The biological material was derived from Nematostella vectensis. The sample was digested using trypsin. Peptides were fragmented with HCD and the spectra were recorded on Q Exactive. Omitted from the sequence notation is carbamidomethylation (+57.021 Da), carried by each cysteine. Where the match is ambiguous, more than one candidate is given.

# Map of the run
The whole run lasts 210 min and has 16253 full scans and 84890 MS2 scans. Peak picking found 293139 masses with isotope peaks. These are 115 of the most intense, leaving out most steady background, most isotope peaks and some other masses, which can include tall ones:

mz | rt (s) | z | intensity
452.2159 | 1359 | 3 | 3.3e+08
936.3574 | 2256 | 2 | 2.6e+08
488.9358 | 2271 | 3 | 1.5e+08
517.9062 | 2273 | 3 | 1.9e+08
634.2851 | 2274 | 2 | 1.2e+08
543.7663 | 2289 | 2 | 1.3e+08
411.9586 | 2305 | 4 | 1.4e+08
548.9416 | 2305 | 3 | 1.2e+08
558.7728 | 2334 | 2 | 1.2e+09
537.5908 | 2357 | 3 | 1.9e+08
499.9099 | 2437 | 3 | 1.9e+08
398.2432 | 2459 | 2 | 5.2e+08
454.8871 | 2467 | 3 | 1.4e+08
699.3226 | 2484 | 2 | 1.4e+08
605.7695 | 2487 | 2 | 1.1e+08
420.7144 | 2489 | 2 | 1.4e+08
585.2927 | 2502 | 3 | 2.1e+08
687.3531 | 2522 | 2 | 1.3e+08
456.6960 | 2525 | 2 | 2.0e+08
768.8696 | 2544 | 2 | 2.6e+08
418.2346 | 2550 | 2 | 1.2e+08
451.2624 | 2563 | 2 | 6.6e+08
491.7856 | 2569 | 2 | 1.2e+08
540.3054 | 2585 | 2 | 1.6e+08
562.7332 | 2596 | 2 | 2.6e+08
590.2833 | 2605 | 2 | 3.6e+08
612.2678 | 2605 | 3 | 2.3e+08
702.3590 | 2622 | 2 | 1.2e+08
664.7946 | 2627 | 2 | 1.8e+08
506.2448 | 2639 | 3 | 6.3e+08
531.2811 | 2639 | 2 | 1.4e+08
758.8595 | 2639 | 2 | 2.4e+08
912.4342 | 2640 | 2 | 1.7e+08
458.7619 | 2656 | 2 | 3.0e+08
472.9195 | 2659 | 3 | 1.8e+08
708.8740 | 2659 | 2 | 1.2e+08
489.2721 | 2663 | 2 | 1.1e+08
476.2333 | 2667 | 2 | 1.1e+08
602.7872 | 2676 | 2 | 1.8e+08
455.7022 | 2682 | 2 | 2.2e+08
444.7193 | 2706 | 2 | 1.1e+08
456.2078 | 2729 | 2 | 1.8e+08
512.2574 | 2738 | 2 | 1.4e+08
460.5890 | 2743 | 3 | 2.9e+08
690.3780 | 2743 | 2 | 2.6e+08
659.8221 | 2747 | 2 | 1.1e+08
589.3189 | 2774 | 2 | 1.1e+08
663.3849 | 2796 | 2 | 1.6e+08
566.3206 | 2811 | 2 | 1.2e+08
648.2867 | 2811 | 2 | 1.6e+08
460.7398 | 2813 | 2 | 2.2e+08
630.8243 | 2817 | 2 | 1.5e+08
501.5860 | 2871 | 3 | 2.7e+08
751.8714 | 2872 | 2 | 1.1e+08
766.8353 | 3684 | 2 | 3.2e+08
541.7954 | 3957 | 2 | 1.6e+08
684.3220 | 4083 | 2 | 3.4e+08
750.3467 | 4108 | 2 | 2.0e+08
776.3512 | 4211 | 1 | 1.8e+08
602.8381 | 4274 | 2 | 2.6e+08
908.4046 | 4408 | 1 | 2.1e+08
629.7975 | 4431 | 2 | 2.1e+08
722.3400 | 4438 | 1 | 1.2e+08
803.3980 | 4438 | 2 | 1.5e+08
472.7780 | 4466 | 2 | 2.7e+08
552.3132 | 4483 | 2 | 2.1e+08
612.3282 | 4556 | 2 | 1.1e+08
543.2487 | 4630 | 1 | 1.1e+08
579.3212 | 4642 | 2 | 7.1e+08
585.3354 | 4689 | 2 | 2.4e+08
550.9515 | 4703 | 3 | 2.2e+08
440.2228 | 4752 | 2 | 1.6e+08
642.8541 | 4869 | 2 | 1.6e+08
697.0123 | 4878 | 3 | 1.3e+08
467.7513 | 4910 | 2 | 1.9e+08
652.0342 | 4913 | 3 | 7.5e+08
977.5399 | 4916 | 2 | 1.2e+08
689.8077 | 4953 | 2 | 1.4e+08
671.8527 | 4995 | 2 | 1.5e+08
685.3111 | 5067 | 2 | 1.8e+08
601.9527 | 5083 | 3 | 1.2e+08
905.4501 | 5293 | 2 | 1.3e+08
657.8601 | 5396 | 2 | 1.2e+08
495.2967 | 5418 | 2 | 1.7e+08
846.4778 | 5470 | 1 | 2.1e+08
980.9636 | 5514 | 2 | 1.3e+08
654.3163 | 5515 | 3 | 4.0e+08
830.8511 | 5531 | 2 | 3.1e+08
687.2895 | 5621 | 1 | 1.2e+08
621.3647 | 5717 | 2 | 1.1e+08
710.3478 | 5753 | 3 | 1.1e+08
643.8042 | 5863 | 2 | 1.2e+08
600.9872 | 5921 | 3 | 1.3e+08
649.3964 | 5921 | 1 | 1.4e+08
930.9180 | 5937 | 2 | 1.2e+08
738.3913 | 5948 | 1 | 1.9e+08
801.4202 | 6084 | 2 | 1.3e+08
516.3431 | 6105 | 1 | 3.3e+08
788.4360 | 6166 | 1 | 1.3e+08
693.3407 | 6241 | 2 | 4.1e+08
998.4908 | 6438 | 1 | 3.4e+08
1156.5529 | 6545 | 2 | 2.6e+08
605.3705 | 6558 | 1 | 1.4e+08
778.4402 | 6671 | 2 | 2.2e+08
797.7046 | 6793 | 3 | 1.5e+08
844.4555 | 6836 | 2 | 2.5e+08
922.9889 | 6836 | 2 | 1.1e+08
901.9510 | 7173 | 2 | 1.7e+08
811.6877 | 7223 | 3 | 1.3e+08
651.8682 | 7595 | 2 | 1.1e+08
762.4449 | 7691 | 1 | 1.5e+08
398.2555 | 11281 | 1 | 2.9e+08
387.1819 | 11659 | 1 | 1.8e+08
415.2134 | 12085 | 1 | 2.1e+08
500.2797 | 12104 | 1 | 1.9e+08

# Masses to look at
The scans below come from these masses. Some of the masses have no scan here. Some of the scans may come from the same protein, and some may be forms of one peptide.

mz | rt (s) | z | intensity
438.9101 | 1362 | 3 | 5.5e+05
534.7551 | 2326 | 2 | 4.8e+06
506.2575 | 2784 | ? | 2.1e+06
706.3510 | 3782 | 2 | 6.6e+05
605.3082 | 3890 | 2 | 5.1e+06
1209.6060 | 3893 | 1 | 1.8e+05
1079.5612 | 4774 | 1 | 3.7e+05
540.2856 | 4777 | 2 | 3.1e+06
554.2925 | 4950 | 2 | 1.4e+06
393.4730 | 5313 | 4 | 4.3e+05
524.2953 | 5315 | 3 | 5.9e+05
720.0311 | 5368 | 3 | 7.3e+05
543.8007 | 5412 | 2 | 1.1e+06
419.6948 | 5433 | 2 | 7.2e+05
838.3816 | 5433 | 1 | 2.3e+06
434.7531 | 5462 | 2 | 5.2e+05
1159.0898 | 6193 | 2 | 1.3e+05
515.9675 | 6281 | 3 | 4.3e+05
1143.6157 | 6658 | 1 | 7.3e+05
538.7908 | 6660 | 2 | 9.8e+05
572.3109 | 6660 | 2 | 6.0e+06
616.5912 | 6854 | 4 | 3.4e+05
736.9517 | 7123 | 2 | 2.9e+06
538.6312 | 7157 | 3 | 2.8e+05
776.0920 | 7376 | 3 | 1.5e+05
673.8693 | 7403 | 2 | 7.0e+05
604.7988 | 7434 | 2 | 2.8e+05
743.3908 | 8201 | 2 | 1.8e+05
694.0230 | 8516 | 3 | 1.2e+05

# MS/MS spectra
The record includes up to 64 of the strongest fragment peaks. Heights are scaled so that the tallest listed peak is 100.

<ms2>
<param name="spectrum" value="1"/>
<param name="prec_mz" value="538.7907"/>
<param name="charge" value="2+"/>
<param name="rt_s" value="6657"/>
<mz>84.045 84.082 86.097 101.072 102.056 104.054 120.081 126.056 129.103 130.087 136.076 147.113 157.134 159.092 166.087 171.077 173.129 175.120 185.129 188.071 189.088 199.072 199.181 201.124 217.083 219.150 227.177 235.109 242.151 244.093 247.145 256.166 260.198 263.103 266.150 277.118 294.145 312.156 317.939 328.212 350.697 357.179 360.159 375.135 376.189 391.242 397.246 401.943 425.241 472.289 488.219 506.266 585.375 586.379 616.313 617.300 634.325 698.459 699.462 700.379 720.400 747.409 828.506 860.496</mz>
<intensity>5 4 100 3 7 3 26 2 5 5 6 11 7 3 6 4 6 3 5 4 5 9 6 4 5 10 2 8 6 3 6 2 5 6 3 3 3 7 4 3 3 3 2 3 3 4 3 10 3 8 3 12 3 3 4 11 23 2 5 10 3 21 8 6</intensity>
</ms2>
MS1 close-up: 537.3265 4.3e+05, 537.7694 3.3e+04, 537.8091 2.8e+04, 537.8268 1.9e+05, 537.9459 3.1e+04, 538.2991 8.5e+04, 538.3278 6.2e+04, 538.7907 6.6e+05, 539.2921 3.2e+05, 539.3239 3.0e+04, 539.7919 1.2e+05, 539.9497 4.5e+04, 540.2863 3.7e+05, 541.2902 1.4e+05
Ranked matches:
1. ESLLQDMLK, 0.99
Protein: Eukaryotic translation initiation factor 3 subunit A (v1g190699, A7SK48)
Interpreted peaks: 147.113 y1; 260.198 y2; 391.242 y3; 506.266 y4; 634.325 y5; 747.409 y6; 860.496 y7; 217.083 b2; 129.103 y1-H2O; 130.087 y1-NH3; 616.313 y5-H2O; 617.300 y5-NH3; 199.072 b2-H2O; 312.156 b3-H2O; 425.241 b4-H2O; 102.056 a1; 189.088 a2; 173.129 internal SL-CO; 199.181 internal LL-CO; 201.124 internal SL; 227.177 internal LL; 242.151 internal LQ; 244.093 internal QD; 357.179 internal LQD; 360.159 internal DML; 375.135 internal QDM; 488.219 internal LQDM; 84.045 imm E-H2O; 84.082 imm K-NH3; 86.097 imm L/I; 101.072 imm Q; 104.054 imm M

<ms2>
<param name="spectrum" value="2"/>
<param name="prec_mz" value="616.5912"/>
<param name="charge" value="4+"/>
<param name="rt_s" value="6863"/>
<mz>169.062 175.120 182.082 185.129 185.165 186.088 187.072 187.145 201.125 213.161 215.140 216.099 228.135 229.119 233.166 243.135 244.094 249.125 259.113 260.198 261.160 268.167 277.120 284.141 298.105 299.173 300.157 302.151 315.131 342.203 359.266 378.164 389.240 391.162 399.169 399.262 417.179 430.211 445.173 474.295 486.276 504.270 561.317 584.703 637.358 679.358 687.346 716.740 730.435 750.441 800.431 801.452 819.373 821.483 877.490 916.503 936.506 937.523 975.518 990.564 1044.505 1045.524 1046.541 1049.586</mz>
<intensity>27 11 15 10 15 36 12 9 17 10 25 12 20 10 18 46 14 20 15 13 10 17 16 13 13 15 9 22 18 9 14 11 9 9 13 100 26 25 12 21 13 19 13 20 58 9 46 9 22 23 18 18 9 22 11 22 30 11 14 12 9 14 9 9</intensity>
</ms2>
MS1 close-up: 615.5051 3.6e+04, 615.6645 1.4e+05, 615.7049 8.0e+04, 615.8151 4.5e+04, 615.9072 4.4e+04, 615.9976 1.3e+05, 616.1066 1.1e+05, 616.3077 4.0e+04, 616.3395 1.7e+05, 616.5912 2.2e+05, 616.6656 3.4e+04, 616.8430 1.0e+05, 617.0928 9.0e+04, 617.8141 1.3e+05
Ranked matches:
1. ANEFIEVGKKEPALDALYDVIK with an M+1 precursor, 0.90
Protein: Eukaryotic translation initiation factor 3 subunit A (v1g190699, A7SK48)
Interpreted peaks: 260.198 y2; 359.266 y3; 474.295 y4; 637.358 y5; 750.441 y6; 821.483 y7; 936.506 y8; 1049.586 y9; 716.740 y19+++; 186.088 b2; 315.131 b3; 169.062 b2-NH3; 298.105 b3-NH3; 445.173 b4-NH3; 300.157 internal ALD; 342.203 internal IEV; 391.162 internal NEF

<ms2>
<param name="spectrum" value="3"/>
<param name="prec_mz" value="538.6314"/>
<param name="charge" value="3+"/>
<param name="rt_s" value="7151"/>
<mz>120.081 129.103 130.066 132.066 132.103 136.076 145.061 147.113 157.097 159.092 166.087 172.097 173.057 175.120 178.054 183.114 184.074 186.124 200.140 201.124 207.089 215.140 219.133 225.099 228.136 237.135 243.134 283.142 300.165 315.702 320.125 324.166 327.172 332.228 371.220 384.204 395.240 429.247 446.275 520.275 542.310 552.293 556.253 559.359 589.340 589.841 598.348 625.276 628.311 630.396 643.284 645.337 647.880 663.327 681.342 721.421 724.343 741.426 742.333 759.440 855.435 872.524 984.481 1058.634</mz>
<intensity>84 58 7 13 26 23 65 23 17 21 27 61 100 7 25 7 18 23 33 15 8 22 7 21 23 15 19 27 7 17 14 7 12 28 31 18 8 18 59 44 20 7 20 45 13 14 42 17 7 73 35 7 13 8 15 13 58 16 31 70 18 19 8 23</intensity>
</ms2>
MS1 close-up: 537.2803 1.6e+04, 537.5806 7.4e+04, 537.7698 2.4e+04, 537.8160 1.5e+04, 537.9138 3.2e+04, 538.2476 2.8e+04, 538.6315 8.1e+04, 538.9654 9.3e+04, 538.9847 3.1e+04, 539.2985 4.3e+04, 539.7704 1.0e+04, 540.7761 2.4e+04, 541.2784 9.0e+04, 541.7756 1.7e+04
Ranked matches:
1. [+43.0058]-EFVHSVIEALNGKK, 0.90
Protein: Malate dehydrogenase (NEMVEDRAFT_v1g248519, A7T1J0)
Interpreted peaks: 147.113 y1; 332.228 y3; 446.275 y4; 559.359 y5; 630.396 y6; 315.702 y6++; 759.440 y7; 872.524 y8; 1058.634 y10; 598.348 y11++; 647.880 y12++; 721.421 y13++; 173.057 b1; 320.125 b2; 556.253 b4; 643.284 b5; 855.435 b7; 984.481 b8; 129.103 y1-H2O; 429.247 y4-NH3; 741.426 y7-H2O; 371.220 y7-H2O++; 589.340 y11-H2O++; 625.276 b5-H2O; 724.343 b6-H2O; 145.061 a1; 186.124 internal GK; 200.140 internal LN-CO; 207.089 internal HS-H2O; 215.140 internal IE-CO; 225.099 internal HS; 228.136 internal LN; 237.135 internal VH; 243.134 internal IE; 300.165 internal NGK; 324.166 internal VHS; 384.204 internal FVH; 120.081 imm F; 589.841 y11-H2O++ isotope

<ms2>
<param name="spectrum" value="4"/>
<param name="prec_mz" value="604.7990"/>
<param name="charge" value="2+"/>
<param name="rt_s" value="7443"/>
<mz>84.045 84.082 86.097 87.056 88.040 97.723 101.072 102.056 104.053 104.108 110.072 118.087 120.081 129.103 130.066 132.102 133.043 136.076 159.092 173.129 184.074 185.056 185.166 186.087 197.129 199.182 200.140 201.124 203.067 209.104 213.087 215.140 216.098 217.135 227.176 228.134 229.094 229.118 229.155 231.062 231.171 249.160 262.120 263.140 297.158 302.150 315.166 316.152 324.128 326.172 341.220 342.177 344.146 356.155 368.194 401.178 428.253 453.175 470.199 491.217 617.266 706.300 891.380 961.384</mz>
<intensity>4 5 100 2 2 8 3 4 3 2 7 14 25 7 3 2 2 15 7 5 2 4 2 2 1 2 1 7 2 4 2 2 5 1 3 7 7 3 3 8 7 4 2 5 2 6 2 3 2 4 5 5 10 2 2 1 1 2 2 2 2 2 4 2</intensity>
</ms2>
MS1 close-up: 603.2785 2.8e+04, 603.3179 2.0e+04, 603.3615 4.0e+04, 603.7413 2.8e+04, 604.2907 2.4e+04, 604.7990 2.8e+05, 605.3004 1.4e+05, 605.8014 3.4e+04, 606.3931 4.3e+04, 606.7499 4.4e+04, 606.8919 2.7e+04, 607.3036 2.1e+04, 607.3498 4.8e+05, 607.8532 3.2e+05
Ranked matches:
1. DDLFNTNASIV, 0.99
Protein: Malate dehydrogenase (NEMVEDRAFT_v1g248519, A7T1J0)
Interpreted peaks: 118.087 y1; 231.171 y2; 231.062 b2; 344.146 b3; 491.217 b4; 706.300 b6; 891.380 b8; 961.384 b9-NH3; 88.040 a1; 203.067 a2; 316.152 a3; 173.129 internal SI-CO; 186.087 internal NA; 201.124 internal SI; 216.098 internal NT; 229.118 internal DL; 262.120 internal FN; 401.178 internal NTNA; 86.097 imm L/I; 87.056 imm N; 120.081 imm F

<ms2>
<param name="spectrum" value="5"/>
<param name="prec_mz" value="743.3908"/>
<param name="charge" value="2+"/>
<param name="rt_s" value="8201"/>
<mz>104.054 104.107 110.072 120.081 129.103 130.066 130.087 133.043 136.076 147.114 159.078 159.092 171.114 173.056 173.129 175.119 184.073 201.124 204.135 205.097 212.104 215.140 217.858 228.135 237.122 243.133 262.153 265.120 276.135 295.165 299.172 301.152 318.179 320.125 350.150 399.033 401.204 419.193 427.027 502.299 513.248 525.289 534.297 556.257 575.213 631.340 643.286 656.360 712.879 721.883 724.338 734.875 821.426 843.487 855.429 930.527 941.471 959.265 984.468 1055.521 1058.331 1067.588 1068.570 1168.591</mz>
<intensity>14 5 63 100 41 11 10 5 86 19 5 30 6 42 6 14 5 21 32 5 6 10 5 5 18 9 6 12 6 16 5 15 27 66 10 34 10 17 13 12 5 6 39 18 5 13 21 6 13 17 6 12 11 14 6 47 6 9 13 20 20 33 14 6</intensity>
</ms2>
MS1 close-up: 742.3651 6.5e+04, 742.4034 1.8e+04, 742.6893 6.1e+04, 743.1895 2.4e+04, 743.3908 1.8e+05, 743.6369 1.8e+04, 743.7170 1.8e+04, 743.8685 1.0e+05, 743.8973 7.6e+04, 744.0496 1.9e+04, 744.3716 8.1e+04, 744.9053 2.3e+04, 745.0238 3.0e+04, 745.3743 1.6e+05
Relative to scan 3, the neutral mass is about 128.11 Da lighter. Shared peaks include that scan's b1, b2, b4, b5, b7 and y1. Shifted by that mass, divided by the ion's charge: that scan's y6 to 502.299 (y5 here), y7 to 631.340 (y6 here), y10 to 930.527 (y9 here), y11++ to 534.297 (y10++ here).
Ranked matches:
1. [+43.0058]-EFVHSVIEALNGK, 0.90
Protein: Malate dehydrogenase (NEMVEDRAFT_v1g248519, A7T1J0)
Interpreted peaks: 147.114 y1; 204.135 y2; 318.179 y3; 502.299 y5; 631.340 y6; 843.487 y8; 930.527 y9; 1067.588 y10; 534.297 y10++; 173.056 b1; 320.125 b2; 419.193 b3; 556.257 b4; 643.286 b5; 855.429 b7; 1055.521 b9; 1168.591 b10; 129.103 y1-H2O; 130.087 y1-NH3; 301.152 y3-NH3; 525.289 y10-H2O++; 724.338 b6-H2O; 734.875 prec-NH3++; 215.140 internal IE-CO; 228.135 internal LN; 243.133 internal IE; 299.172 internal ALN; 110.072 imm H; 120.081 imm F

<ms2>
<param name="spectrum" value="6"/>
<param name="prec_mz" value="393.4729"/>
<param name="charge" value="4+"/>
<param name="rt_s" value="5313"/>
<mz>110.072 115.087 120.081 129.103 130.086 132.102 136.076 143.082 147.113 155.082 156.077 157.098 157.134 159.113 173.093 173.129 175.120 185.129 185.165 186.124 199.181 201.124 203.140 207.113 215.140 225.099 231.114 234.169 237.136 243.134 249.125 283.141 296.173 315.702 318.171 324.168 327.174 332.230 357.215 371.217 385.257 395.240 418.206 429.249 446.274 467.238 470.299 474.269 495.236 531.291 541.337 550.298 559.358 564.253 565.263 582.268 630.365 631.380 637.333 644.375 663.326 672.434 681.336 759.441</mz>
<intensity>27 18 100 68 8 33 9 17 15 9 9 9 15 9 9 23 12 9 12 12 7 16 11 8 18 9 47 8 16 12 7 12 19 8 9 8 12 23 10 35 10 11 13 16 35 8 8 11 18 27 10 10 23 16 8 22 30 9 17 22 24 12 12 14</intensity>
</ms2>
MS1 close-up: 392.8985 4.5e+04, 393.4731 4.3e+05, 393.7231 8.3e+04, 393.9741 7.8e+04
Relative to scan 3, this peptide measures about 43.01 Da lighter. Recurring here: scan 3's y1, y3, y4, y5, y6++ and y7.
Ranked matches:
1. EFVHSVIEALNGKK, 0.90
Protein: Malate dehydrogenase (NEMVEDRAFT_v1g248519, A7T1J0)
Interpreted peaks: 147.113 y1; 332.230 y3; 446.274 y4; 559.358 y5; 315.702 y6++; 759.441 y7; 129.103 y1-H2O; 130.086 y1-NH3; 429.249 y4-NH3; 371.217 y7-H2O++; 495.236 b4-H2O; 582.268 b5-H2O; 681.336 b6-H2O; 249.125 a2; 324.168 internal VHS; 110.072 imm H; 120.081 imm F

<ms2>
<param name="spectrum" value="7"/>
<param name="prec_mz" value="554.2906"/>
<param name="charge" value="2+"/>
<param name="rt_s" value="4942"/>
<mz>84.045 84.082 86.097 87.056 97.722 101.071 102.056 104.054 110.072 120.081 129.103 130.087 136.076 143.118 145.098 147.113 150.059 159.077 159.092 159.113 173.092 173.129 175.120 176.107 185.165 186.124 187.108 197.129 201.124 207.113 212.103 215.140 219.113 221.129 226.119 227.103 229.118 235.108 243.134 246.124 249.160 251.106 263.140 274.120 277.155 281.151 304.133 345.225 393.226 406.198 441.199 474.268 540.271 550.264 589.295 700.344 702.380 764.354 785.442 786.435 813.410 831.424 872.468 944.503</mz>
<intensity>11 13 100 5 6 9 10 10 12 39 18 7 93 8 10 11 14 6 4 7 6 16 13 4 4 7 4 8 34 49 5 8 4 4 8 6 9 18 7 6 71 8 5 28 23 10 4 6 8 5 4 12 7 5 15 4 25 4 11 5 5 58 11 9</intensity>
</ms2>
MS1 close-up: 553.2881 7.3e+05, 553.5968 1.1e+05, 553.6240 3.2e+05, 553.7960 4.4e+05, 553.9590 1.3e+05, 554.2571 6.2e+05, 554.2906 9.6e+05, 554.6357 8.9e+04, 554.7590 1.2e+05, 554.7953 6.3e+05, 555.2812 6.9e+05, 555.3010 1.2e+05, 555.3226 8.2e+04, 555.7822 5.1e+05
Ranked matches:
1. YLELDEVAR, 0.99
Protein: Eukaryotic translation initiation factor 3 subunit A (v1g190699, A7SK48)
Interpreted peaks: 175.120 y1; 345.225 y3; 474.268 y4; 589.295 y5; 702.380 y6; 831.424 y7; 944.503 y8; 277.155 b2; 406.198 b3; 813.410 y7-H2O; 249.160 a2; 201.124 internal LD-CO; 215.140 internal LE-CO; 229.118 internal LD; 243.134 internal LE; 84.045 imm E-H2O; 86.097 imm L/I; 102.056 imm E; 136.076 imm Y

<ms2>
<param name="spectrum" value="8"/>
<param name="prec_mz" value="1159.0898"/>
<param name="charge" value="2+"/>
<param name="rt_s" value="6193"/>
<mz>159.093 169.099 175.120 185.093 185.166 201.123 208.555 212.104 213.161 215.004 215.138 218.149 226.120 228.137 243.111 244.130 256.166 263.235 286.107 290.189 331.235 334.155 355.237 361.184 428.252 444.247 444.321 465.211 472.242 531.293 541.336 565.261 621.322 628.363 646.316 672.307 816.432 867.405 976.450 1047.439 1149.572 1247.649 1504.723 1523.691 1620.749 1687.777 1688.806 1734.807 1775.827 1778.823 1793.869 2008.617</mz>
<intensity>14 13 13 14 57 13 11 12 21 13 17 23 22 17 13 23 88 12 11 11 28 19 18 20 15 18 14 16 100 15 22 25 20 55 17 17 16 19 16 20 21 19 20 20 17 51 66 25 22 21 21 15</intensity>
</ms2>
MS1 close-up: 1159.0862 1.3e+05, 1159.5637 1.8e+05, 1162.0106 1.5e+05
Ranked matches:
1. ALKDLSPEEIDNMNADDIIAK with an M+2 precursor, 0.90
Protein: Eukaryotic translation initiation factor 3 subunit A (v1g190699, A7SK48)
Interpreted peaks: 218.149 y2; 331.235 y3; 444.321 y4; 1687.777 y15; 428.252 b4; 541.336 b5; 628.363 b6; 201.123 y2-NH3; 1149.572 prec-NH3++

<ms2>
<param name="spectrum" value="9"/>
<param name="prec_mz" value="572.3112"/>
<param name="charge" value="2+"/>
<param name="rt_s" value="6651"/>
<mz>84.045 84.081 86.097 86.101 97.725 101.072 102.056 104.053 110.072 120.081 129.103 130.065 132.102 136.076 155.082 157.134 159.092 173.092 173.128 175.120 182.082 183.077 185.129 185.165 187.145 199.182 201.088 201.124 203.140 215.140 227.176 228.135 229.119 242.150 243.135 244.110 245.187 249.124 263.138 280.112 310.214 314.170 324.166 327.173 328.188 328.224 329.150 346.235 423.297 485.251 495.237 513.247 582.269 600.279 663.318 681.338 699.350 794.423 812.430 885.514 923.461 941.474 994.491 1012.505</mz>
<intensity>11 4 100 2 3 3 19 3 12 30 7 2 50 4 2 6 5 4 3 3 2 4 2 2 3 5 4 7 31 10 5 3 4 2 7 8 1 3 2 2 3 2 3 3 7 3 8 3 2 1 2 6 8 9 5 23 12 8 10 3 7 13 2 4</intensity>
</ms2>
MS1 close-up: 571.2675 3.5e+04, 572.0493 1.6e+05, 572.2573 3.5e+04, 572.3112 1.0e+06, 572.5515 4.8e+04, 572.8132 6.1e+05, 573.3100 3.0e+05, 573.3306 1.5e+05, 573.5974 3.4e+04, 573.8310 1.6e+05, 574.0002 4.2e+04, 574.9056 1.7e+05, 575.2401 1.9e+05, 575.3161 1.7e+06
Ranked matches:
1. EFVHSVIEAL, 0.99
Protein: Malate dehydrogenase (NEMVEDRAFT_v1g248519, A7T1J0)
Interpreted peaks: 132.102 y1; 203.140 y2; 513.247 b4; 600.279 b5; 699.350 b6; 812.430 b7; 941.474 b8; 1012.505 b9; 185.129 y2-H2O; 314.170 y3-H2O; 495.237 b4-H2O; 582.269 b5-H2O; 681.338 b6-H2O; 794.423 b7-H2O; 923.461 b8-H2O; 994.491 b9-H2O; 102.056 a1; 249.124 a2; 485.251 a4; 173.092 internal EA-CO; 183.077 internal EA-H2O; 201.088 internal EA; 215.140 internal IE-CO; 243.135 internal IE; 324.166 internal VHS; 84.045 imm E-H2O; 86.097 imm L/I; 110.072 imm H; 120.081 imm F

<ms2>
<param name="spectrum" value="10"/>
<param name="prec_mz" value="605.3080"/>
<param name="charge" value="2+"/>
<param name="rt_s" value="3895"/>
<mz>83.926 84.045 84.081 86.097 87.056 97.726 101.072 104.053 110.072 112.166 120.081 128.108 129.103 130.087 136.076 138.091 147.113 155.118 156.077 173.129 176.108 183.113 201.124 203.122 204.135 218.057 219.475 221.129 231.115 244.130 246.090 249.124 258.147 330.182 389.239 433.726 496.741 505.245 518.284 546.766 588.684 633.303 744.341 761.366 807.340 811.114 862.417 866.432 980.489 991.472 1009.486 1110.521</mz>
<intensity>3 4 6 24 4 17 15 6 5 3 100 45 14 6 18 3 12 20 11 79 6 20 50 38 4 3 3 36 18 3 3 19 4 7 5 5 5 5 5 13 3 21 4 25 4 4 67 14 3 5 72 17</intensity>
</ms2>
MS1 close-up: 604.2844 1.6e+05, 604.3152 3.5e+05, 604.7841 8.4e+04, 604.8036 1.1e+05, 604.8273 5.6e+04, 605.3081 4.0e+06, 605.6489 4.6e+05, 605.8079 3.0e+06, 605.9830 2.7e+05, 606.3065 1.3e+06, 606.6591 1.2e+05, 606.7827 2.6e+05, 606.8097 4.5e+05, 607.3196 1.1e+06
Ranked matches:
1. VTFTQDELEK, 0.99
Protein: Malate dehydrogenase (NEMVEDRAFT_v1g248519, A7T1J0)
Interpreted peaks: 147.113 y1; 389.239 y3; 518.284 y4; 633.303 y5; 761.366 y6; 862.417 y7; 1009.486 y8; 505.245 y8++; 1110.521 y9; 201.124 b2; 129.103 y1-H2O; 130.087 y1-NH3; 258.147 y2-H2O; 744.341 y6-NH3; 991.472 y8-H2O; 546.766 y9-H2O++; 183.113 b2-H2O; 330.182 b3-H2O; 173.129 a2; 221.129 internal TF-CO; 231.115 internal TF-H2O; 249.124 internal TF; 84.045 imm E-H2O; 84.081 imm K-NH3; 86.097 imm L/I; 101.072 imm Q; 120.081 imm F

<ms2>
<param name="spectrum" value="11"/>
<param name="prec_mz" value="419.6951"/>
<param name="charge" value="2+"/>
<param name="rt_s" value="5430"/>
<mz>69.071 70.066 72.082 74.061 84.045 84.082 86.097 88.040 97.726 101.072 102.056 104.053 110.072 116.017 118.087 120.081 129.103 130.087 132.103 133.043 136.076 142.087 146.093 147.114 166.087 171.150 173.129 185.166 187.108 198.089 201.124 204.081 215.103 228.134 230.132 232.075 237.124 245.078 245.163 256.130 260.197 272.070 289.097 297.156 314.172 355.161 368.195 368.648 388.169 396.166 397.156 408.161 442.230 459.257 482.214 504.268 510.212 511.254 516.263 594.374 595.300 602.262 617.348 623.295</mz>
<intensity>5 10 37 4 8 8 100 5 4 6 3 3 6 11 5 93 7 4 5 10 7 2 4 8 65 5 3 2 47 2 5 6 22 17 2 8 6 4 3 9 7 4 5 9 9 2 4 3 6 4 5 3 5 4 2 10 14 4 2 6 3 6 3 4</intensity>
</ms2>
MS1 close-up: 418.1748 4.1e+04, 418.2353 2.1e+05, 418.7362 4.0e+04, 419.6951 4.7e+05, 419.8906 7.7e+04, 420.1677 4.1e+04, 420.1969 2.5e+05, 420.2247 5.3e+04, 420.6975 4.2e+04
Ranked matches:
1. DVVQCAF, 0.90
Protein: Malate dehydrogenase (NEMVEDRAFT_v1g248519, A7T1J0)
Interpreted peaks: 166.087 y1; 237.124 y2; 397.156 y3; 215.103 b2; 314.172 b3; 442.230 b4; 602.262 b5; 88.040 a1; 187.108 a2; 204.081 internal CA-CO; 228.134 internal VQ; 232.075 internal CA; 289.097 internal QC; 388.169 internal VQC; 72.082 imm V; 84.045 imm Q-NH3; 101.072 imm Q; 120.081 imm F; 133.043 imm C(cam)

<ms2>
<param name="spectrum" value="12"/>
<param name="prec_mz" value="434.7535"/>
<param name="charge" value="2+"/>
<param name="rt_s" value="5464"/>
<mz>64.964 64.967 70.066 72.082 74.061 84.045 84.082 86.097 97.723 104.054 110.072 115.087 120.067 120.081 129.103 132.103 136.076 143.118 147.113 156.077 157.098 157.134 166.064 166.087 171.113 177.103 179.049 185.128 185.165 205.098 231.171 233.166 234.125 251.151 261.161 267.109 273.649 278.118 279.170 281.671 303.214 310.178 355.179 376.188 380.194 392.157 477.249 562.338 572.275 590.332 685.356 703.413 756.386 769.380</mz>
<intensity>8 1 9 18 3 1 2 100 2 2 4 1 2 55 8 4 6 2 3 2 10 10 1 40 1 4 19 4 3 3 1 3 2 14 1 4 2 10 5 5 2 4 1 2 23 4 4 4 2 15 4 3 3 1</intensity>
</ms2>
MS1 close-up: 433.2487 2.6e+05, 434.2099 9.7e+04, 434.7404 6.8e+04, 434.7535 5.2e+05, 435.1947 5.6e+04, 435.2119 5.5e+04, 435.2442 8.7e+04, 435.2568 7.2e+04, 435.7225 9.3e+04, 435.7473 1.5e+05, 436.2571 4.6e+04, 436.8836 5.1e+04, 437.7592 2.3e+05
Ranked matches:
1. IHEPILF, 0.95
Protein: Eukaryotic translation initiation factor 3 subunit A (v1g190699, A7SK48)
Interpreted peaks: 166.087 y1; 279.170 y2; 251.151 b2; 380.194 b3; 477.249 b4; 590.332 b5; 703.413 b6; 261.161 y2-H2O; 562.338 a5; 267.109 internal HE; 70.066 imm P; 84.045 imm E-H2O; 86.097 imm L/I; 110.072 imm H; 120.081 imm F

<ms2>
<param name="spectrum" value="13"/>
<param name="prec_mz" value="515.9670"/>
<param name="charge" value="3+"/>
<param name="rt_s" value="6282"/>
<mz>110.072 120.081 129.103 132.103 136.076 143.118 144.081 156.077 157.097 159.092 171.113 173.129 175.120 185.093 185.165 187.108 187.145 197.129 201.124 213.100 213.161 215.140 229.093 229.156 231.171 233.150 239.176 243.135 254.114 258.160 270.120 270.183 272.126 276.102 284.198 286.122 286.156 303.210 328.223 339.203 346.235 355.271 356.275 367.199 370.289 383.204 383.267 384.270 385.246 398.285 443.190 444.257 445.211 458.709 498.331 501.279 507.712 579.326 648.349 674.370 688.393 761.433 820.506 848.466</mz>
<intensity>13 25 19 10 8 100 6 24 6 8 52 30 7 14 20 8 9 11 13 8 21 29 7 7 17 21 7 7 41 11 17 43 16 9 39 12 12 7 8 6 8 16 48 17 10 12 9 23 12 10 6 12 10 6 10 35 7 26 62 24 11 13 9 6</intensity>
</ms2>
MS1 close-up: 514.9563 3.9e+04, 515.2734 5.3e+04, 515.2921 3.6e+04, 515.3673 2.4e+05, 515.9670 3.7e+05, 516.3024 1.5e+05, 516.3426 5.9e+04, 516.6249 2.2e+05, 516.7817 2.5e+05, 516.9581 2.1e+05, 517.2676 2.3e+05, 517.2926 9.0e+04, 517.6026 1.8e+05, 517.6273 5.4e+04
Ranked matches:
1. GLDVNNIKIPVIGGH, 0.99
Protein: Malate dehydrogenase (NEMVEDRAFT_v1g248519, A7T1J0)
Interpreted peaks: 156.077 y1; 213.100 y2; 270.120 y3; 383.204 y4; 579.326 y6; 820.506 y8; 688.393 y13++; 171.113 b2; 367.199 b4-H2O; 143.118 a2; 270.183 internal VIG; 355.271 internal IKI; 443.190 internal DVNN; 110.072 imm H

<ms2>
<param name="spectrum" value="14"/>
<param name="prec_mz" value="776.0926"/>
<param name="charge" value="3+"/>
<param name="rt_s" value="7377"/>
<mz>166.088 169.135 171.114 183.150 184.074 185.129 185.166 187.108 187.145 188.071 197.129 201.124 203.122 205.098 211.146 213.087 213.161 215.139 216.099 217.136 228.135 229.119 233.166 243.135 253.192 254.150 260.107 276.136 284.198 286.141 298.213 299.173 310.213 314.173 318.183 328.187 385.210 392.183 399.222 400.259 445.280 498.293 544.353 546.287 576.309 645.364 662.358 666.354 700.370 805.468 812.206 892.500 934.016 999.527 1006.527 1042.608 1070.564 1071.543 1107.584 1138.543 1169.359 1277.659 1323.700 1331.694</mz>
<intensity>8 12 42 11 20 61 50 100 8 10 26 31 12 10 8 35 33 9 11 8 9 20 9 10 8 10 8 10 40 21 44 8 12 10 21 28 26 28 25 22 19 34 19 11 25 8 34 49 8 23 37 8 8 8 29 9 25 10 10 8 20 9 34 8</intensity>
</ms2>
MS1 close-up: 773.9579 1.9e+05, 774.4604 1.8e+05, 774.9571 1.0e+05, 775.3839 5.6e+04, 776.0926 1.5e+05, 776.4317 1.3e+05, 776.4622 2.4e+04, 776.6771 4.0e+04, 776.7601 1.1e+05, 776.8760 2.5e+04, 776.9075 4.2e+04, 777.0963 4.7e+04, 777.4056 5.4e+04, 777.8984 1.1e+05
Ranked matches:
1. LALYDIVNTPGVAADLSHISTR, 0.80
Protein: Malate dehydrogenase (NEMVEDRAFT_v1g248519, A7T1J0), if the peptide is right
Interpreted peaks: 700.370 y6; 999.527 y9; 1070.564 y10; 1323.700 y13; 662.358 y13++; 1071.543 y20++; 185.129 b2; 298.213 b3; 576.309 b5; 1006.527 y19-NH3++; 228.135 internal GVA; 254.150 internal PGV; 299.173 internal GVAA; 328.187 internal DIV; 392.183 internal LYD

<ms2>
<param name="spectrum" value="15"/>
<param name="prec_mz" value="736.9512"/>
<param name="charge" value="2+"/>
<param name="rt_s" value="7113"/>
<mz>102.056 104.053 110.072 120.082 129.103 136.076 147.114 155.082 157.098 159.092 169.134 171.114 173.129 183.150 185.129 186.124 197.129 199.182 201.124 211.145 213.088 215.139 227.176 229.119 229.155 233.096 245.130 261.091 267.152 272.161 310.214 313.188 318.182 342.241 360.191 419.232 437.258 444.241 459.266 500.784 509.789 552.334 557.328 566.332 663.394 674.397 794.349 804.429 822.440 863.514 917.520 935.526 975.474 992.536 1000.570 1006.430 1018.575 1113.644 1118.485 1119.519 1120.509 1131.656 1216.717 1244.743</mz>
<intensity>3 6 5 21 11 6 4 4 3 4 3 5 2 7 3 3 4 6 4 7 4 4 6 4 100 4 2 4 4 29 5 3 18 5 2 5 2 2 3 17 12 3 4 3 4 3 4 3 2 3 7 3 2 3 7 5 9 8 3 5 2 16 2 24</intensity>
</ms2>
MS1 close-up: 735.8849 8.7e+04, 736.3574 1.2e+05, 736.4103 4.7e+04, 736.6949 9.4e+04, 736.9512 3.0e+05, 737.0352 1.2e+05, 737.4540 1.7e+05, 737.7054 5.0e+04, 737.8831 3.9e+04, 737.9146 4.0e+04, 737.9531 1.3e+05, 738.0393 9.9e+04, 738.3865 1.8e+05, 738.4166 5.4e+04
Ranked matches:
1. IPVIGGHSGVTILPL, 0.99
Protein: Malate dehydrogenase (NEMVEDRAFT_v1g248519, A7T1J0)
Interpreted peaks: 229.155 y2; 342.241 y3; 211.145 b2; 310.214 b3; 674.397 b7; 917.520 b10; 459.266 b10++; 1018.575 b11; 509.789 b11++; 1131.656 b12; 566.332 b12++; 1244.743 b13; 1000.570 b11-H2O; 500.784 b11-H2O++; 1113.644 b12-H2O; 557.328 b12-H2O++; 183.150 a2; 129.103 internal GV-CO; 157.098 internal GV; 169.134 internal PV-CO; 171.114 internal IG; 173.129 internal VT-CO; 197.129 internal PV; 199.182 internal IL-CO; 201.124 internal VT; 215.139 internal TI; 227.176 internal IL; 110.072 imm H

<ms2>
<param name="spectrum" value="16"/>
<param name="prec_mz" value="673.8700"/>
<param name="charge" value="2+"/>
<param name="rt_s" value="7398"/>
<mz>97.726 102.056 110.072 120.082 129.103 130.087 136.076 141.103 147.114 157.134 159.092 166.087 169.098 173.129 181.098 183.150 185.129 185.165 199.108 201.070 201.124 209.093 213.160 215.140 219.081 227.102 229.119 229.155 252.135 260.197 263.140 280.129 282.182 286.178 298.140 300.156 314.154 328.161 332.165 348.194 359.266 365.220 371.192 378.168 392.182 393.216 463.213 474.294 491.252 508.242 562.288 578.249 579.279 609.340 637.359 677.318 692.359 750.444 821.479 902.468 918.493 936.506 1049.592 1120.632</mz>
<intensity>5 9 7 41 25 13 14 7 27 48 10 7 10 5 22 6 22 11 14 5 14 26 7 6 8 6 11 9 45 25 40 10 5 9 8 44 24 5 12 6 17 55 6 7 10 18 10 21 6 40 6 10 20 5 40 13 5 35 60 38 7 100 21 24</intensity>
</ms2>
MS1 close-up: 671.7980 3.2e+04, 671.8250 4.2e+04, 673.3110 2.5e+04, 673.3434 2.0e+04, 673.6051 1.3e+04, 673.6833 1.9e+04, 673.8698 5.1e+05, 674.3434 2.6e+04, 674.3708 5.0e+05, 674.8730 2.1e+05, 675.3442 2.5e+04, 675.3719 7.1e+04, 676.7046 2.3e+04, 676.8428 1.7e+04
Ranked matches:
1. EPALDALYDVIK, 0.99
Protein: Eukaryotic translation initiation factor 3 subunit A (v1g190699, A7SK48)
Interpreted peaks: 147.114 y1; 260.197 y2; 359.266 y3; 474.294 y4; 637.359 y5; 750.444 y6; 821.479 y7; 936.506 y8; 1049.592 y9; 1120.632 y10; 609.340 y11++; 227.102 b2; 298.140 b3; 129.103 y1-H2O; 130.087 y1-NH3; 918.493 y8-H2O; 209.093 b2-H2O; 280.129 b3-H2O; 393.216 b4-H2O; 508.242 b5-H2O; 579.279 b6-H2O; 692.359 b7-H2O; 102.056 a1; 199.108 a2; 141.103 internal PA-CO; 157.134 internal AL-CO; 169.098 internal PA; 185.129 internal AL; 185.165 internal VI-CO; 201.124 internal LD-CO; 213.160 internal VI; 229.119 internal LD; 282.182 internal PAL; 300.156 internal ALD; 348.194 internal ALY; 371.192 internal ALDA; 378.168 internal YDV; 392.182 internal LYD; 491.252 internal LYDV; 136.076 imm Y

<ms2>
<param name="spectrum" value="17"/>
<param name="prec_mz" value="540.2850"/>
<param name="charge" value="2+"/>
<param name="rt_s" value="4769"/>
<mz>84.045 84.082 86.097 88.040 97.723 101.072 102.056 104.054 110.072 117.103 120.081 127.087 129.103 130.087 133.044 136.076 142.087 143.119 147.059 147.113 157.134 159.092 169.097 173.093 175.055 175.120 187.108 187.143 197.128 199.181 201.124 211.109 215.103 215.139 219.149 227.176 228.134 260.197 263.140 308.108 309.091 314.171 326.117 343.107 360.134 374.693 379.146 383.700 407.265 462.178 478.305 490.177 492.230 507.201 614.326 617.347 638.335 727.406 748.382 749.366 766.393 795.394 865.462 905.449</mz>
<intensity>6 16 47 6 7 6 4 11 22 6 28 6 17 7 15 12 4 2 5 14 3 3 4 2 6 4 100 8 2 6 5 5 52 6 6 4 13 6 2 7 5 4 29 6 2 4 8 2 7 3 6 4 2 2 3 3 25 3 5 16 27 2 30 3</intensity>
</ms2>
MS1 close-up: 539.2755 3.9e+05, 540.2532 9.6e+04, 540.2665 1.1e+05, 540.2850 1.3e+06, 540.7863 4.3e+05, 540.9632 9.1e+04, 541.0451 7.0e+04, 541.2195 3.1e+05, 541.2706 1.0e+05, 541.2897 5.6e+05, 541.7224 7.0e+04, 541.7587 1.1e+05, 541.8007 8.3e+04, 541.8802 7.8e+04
Relative to scan 11, this peptide measures about 241.18 Da heavier. Recurring here: that scan's b2 and b3. Moved by the same mass: that scan's y1 to 407.265 (y3 here), y2 to 478.305 (y4 here), y3 to 638.335 (y5 here).
Ranked matches:
1. DVVQCAFIK, 0.99
Protein: Malate dehydrogenase (NEMVEDRAFT_v1g248519, A7T1J0)
Interpreted peaks: 147.113 y1; 260.197 y2; 407.265 y3; 478.305 y4; 638.335 y5; 766.393 y6; 383.700 y6++; 865.462 y7; 215.103 b2; 314.171 b3; 129.103 y1-H2O; 130.087 y1-NH3; 749.366 y6-NH3; 88.040 a1; 187.108 a2; 228.134 internal VQ; 360.134 internal QCA; 379.146 internal CAF; 492.230 internal CAFI; 507.201 internal QCAF; 84.045 imm Q-NH3; 84.082 imm K-NH3; 86.097 imm L/I; 101.072 imm Q; 120.081 imm F; 133.044 imm C(cam)

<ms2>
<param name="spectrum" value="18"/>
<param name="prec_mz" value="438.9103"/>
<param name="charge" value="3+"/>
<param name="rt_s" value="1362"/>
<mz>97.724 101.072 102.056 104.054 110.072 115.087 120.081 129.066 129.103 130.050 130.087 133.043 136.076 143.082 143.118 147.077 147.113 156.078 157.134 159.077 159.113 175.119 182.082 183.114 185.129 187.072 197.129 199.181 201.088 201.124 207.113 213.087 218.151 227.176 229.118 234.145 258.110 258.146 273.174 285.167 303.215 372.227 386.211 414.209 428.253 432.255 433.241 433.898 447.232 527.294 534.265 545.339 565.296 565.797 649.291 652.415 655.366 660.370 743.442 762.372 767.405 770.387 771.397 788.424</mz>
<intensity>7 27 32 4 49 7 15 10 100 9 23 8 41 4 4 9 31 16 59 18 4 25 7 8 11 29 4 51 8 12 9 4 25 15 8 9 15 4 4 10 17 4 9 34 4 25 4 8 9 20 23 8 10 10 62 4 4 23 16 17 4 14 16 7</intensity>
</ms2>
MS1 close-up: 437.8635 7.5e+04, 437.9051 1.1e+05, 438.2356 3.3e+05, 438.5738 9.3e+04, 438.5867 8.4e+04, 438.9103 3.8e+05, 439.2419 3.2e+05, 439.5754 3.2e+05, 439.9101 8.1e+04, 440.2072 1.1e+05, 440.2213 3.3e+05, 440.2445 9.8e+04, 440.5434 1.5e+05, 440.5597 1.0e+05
Ranked matches:
1. RQELQDIEKR, 0.99
Protein: Eukaryotic translation initiation factor 3 subunit A (v1g190699, A7SK48)
Interpreted peaks: 175.119 y1; 303.215 y2; 432.255 y3; 545.339 y4; 273.174 y4++; 660.370 y5; 788.424 y6; 285.167 b2; 414.209 b3; 527.294 b4; 770.387 b6; 771.397 y6-NH3; 386.211 a3; 433.241 prec-NH3+++; 101.072 imm Q; 102.056 imm E

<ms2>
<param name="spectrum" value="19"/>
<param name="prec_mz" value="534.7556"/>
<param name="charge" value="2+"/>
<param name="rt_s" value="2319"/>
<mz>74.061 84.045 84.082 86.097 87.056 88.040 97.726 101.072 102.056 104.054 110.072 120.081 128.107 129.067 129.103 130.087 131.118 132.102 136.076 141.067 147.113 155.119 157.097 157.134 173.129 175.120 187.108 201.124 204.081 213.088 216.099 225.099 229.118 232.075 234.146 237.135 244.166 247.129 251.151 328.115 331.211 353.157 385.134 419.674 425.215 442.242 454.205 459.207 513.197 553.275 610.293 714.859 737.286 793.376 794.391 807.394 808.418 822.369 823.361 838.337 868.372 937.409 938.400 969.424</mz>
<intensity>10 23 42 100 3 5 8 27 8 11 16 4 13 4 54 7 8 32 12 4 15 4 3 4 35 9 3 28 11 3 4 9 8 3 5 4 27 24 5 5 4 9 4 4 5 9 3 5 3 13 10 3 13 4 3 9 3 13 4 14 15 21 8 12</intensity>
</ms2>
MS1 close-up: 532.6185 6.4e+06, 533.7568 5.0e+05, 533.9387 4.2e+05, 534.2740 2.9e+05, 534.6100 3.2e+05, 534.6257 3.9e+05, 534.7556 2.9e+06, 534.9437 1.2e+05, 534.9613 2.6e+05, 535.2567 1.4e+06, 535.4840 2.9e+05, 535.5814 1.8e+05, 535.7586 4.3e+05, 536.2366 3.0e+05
Ranked matches:
1. VTSHQGPDDL, 0.99
Protein: Malate dehydrogenase (NEMVEDRAFT_v1g248519, A7T1J0)
Interpreted peaks: 132.102 y1; 247.129 y2; 459.207 y4; 868.372 y8; 969.424 y9; 201.124 b2; 425.215 b4; 553.275 b5; 610.293 b6; 822.369 b8; 937.409 b9; 229.118 y2-H2O; 173.129 a2; 213.088 internal PD; 225.099 internal SH; 328.115 internal PDD; 353.157 internal SHQ; 385.134 internal GPDD; 454.205 internal TSHQ; 74.061 imm T; 84.045 imm Q-NH3; 86.097 imm L/I; 88.040 imm D; 101.072 imm Q; 110.072 imm H

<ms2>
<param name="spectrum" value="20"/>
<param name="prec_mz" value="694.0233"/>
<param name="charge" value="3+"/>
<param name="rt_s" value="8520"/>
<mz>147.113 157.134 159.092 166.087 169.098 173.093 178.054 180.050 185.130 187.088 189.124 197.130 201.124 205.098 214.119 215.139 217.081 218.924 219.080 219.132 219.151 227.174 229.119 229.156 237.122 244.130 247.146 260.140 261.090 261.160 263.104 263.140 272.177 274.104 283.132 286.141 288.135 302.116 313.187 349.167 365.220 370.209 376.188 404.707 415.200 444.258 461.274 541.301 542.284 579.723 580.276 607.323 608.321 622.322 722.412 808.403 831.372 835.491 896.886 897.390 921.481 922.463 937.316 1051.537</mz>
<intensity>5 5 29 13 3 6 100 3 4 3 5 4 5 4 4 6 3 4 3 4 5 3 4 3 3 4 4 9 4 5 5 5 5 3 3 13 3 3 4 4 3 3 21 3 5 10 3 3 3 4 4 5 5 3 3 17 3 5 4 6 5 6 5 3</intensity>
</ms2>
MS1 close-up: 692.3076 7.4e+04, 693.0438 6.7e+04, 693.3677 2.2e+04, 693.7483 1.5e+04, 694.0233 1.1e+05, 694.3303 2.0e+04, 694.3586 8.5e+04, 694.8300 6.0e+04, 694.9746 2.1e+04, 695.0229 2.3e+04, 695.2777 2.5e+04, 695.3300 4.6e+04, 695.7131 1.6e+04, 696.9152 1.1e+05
Ranked matches:
1. LAQLDSAISMELWQEAFK, 0.90
Protein: Eukaryotic translation initiation factor 3 subunit A (v1g190699, A7SK48)
Interpreted peaks: 147.113 y1; 365.220 y3; 622.322 y5; 808.403 y6; 404.707 y6++; 921.481 y7; 185.130 b2; 313.187 b3; 541.301 b5; 157.134 a2; 159.092 imm W

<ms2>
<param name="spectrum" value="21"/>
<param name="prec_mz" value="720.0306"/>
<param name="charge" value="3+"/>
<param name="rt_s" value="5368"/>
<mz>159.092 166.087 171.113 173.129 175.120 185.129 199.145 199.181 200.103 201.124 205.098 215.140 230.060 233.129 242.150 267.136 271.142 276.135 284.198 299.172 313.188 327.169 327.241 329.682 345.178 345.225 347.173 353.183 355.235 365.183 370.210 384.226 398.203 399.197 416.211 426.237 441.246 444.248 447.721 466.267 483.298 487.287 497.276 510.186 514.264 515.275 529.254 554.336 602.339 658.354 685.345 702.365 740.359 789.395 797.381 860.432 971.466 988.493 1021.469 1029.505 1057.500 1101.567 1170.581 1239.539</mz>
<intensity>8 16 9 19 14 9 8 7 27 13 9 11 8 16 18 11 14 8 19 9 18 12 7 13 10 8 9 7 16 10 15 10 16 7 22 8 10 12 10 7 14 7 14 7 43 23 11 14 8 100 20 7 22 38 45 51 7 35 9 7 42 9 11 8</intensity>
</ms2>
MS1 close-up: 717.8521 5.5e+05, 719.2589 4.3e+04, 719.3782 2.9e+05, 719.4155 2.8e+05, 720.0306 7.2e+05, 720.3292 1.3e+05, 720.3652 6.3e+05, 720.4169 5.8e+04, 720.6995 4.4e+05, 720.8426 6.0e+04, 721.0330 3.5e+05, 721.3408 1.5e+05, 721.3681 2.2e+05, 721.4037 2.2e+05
Ranked matches:
1. REEVPEGPYLQAMPSEGLR, 0.99
Protein: Eukaryotic translation initiation factor 3 subunit A (v1g190699, A7SK48)
Interpreted peaks: 175.120 y1; 345.225 y3; 658.354 y6; 329.682 y6++; 789.395 y7; 860.432 y8; 988.493 y9; 1101.567 y10; 514.264 b4; 740.359 b6; 797.381 b7; 399.197 b7++; 447.721 b8++; 1057.500 b9; 529.254 b9++; 1170.581 b10; 685.345 b12++; 971.466 y9-NH3; 1029.505 a9; 171.113 internal GL; 200.103 internal QA; 242.150 internal LQ; 313.188 internal LQA

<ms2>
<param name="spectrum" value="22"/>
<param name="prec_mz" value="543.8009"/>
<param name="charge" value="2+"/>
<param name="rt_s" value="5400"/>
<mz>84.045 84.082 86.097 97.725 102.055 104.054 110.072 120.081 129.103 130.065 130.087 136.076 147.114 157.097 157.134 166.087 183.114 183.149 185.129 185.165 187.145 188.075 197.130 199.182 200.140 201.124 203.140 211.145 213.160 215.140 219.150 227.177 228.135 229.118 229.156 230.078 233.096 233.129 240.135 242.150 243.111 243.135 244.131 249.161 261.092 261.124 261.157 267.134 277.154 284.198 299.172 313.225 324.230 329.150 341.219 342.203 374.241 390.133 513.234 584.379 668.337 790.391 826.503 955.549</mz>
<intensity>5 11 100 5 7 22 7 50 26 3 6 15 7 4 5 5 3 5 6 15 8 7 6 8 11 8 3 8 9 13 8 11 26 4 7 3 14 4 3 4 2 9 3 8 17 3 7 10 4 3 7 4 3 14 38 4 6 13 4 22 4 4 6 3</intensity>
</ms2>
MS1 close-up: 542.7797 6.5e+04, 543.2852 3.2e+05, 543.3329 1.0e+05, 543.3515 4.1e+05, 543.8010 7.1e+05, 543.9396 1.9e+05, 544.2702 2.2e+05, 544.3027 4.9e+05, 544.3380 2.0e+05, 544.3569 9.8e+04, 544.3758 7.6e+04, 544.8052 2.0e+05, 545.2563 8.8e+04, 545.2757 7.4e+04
Ranked matches:
1. MEEIPLLNK, 0.99
Protein: Eukaryotic translation initiation factor 3 subunit A (v1g190699, A7SK48)
Interpreted peaks: 147.114 y1; 261.157 y2; 374.241 y3; 584.379 y5; 826.503 y7; 955.549 y8; 261.092 b2; 390.133 b3; 129.103 y1-H2O; 130.087 y1-NH3; 244.131 y2-NH3; 233.096 a2; 324.230 internal IPL; 341.219 internal LLN; 84.045 imm E-H2O; 84.082 imm K-NH3; 86.097 imm L/I; 102.055 imm E; 104.054 imm M

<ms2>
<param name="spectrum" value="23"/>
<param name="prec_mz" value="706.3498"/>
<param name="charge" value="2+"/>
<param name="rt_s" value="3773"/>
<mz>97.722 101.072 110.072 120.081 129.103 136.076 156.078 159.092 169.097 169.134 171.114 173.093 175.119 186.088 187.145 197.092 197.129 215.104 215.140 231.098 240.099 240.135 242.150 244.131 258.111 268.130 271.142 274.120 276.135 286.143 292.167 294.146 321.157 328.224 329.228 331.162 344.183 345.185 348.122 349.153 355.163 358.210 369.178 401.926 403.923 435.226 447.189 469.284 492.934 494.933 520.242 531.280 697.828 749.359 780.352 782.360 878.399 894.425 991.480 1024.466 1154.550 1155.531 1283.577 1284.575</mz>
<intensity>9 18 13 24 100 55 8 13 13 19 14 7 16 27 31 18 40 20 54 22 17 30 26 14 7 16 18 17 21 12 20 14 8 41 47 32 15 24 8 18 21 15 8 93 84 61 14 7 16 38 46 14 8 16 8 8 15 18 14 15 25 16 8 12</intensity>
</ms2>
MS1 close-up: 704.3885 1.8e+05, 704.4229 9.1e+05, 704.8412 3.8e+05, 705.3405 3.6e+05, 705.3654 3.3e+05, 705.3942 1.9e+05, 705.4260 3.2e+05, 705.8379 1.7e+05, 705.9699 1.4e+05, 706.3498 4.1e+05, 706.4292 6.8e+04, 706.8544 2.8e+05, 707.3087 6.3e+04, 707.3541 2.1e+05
Ranked matches:
1. KEYLESVMQER, 0.90
Protein: Eukaryotic translation initiation factor 3 subunit A (v1g190699, A7SK48)
Interpreted peaks: 175.119 y1; 749.359 y6; 878.399 y7; 991.480 y8; 1154.550 y9; 1283.577 y10; 240.135 b2-H2O; 697.828 prec-NH3++; 101.072 imm Q; 136.076 imm Y; 1284.575 y10 isotope

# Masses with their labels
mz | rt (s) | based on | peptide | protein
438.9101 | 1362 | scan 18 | RQELQDIEKR | v1g190699
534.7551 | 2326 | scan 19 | VTSHQGPDDL | Malate dehydrogenase (A7T1J0)
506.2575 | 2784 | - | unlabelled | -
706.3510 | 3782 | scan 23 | KEYLESVMQER | v1g190699
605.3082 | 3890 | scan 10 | VTFTQDELEK | Malate dehydrogenase (A7T1J0)
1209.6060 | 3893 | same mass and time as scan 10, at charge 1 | VTFTQDELEK | Malate dehydrogenase (A7T1J0)
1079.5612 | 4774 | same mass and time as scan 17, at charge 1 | DVVQCAFIK | Malate dehydrogenase (A7T1J0)
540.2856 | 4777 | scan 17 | DVVQCAFIK | Malate dehydrogenase (A7T1J0)
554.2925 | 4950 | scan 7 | YLELDEVAR | v1g190699
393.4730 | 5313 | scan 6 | EFVHSVIEALNGKK | Malate dehydrogenase (A7T1J0)
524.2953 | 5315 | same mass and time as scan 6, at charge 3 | EFVHSVIEALNGKK | Malate dehydrogenase (A7T1J0)
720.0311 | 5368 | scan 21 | REEVPEGPYLQAMPSEGLR | v1g190699
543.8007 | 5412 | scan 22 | MEEIPLLNK | v1g190699
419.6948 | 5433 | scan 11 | DVVQCAF | Malate dehydrogenase (A7T1J0)
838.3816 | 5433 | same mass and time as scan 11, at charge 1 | DVVQCAF | Malate dehydrogenase (A7T1J0)
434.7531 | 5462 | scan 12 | IHEPILF | v1g190699
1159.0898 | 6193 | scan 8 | ALKDLSPEEIDNMNADDIIAK with an M+2 precursor | v1g190699
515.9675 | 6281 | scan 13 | GLDVNNIKIPVIGGH | Malate dehydrogenase (A7T1J0)
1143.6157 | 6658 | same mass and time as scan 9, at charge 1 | EFVHSVIEAL | Malate dehydrogenase (A7T1J0)
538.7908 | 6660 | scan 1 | ESLLQDMLK | v1g190699
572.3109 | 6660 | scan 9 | EFVHSVIEAL | Malate dehydrogenase (A7T1J0)
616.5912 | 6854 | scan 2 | ANEFIEVGKKEPALDALYDVIK with an M+1 precursor | v1g190699
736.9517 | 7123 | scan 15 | IPVIGGHSGVTILPL | Malate dehydrogenase (A7T1J0)
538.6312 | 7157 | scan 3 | [+43.0058]-EFVHSVIEALNGKK | Malate dehydrogenase (A7T1J0)
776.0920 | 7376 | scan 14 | LALYDIVNTPGVAADLSHISTR (uncertain) | Malate dehydrogenase (A7T1J0), if the peptide is right
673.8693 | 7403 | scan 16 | EPALDALYDVIK | v1g190699
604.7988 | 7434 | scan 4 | DDLFNTNASIV | Malate dehydrogenase (A7T1J0)
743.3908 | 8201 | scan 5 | [+43.0058]-EFVHSVIEALNGK | Malate dehydrogenase (A7T1J0)
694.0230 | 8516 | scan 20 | LAQLDSAISMELWQEAFK | v1g190699

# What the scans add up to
- Scans 1, 2, 7, 8, 12, 16, 18, 20, 21, 22 and 23: 11 peptides of Eukaryotic translation initiation factor 3 subunit A (v1g190699, A7SK48). These scans cover residues 15-36, 47-53, 242-259, 349-357, 376-384, 508-526, 585-595, 631-640, 658-678 and 710-718 of its 953 residues.
- Scans 3, 4, 5, 6, 9, 10, 11, 13, 15, 17 and 19: 10 peptides of Malate dehydrogenase (NEMVEDRAFT_v1g248519, A7T1J0). These scans cover residues 82-91, 116-126, 191-213, 221-230 and 262-284 of its 341 residues. Scan 14 may belong here too.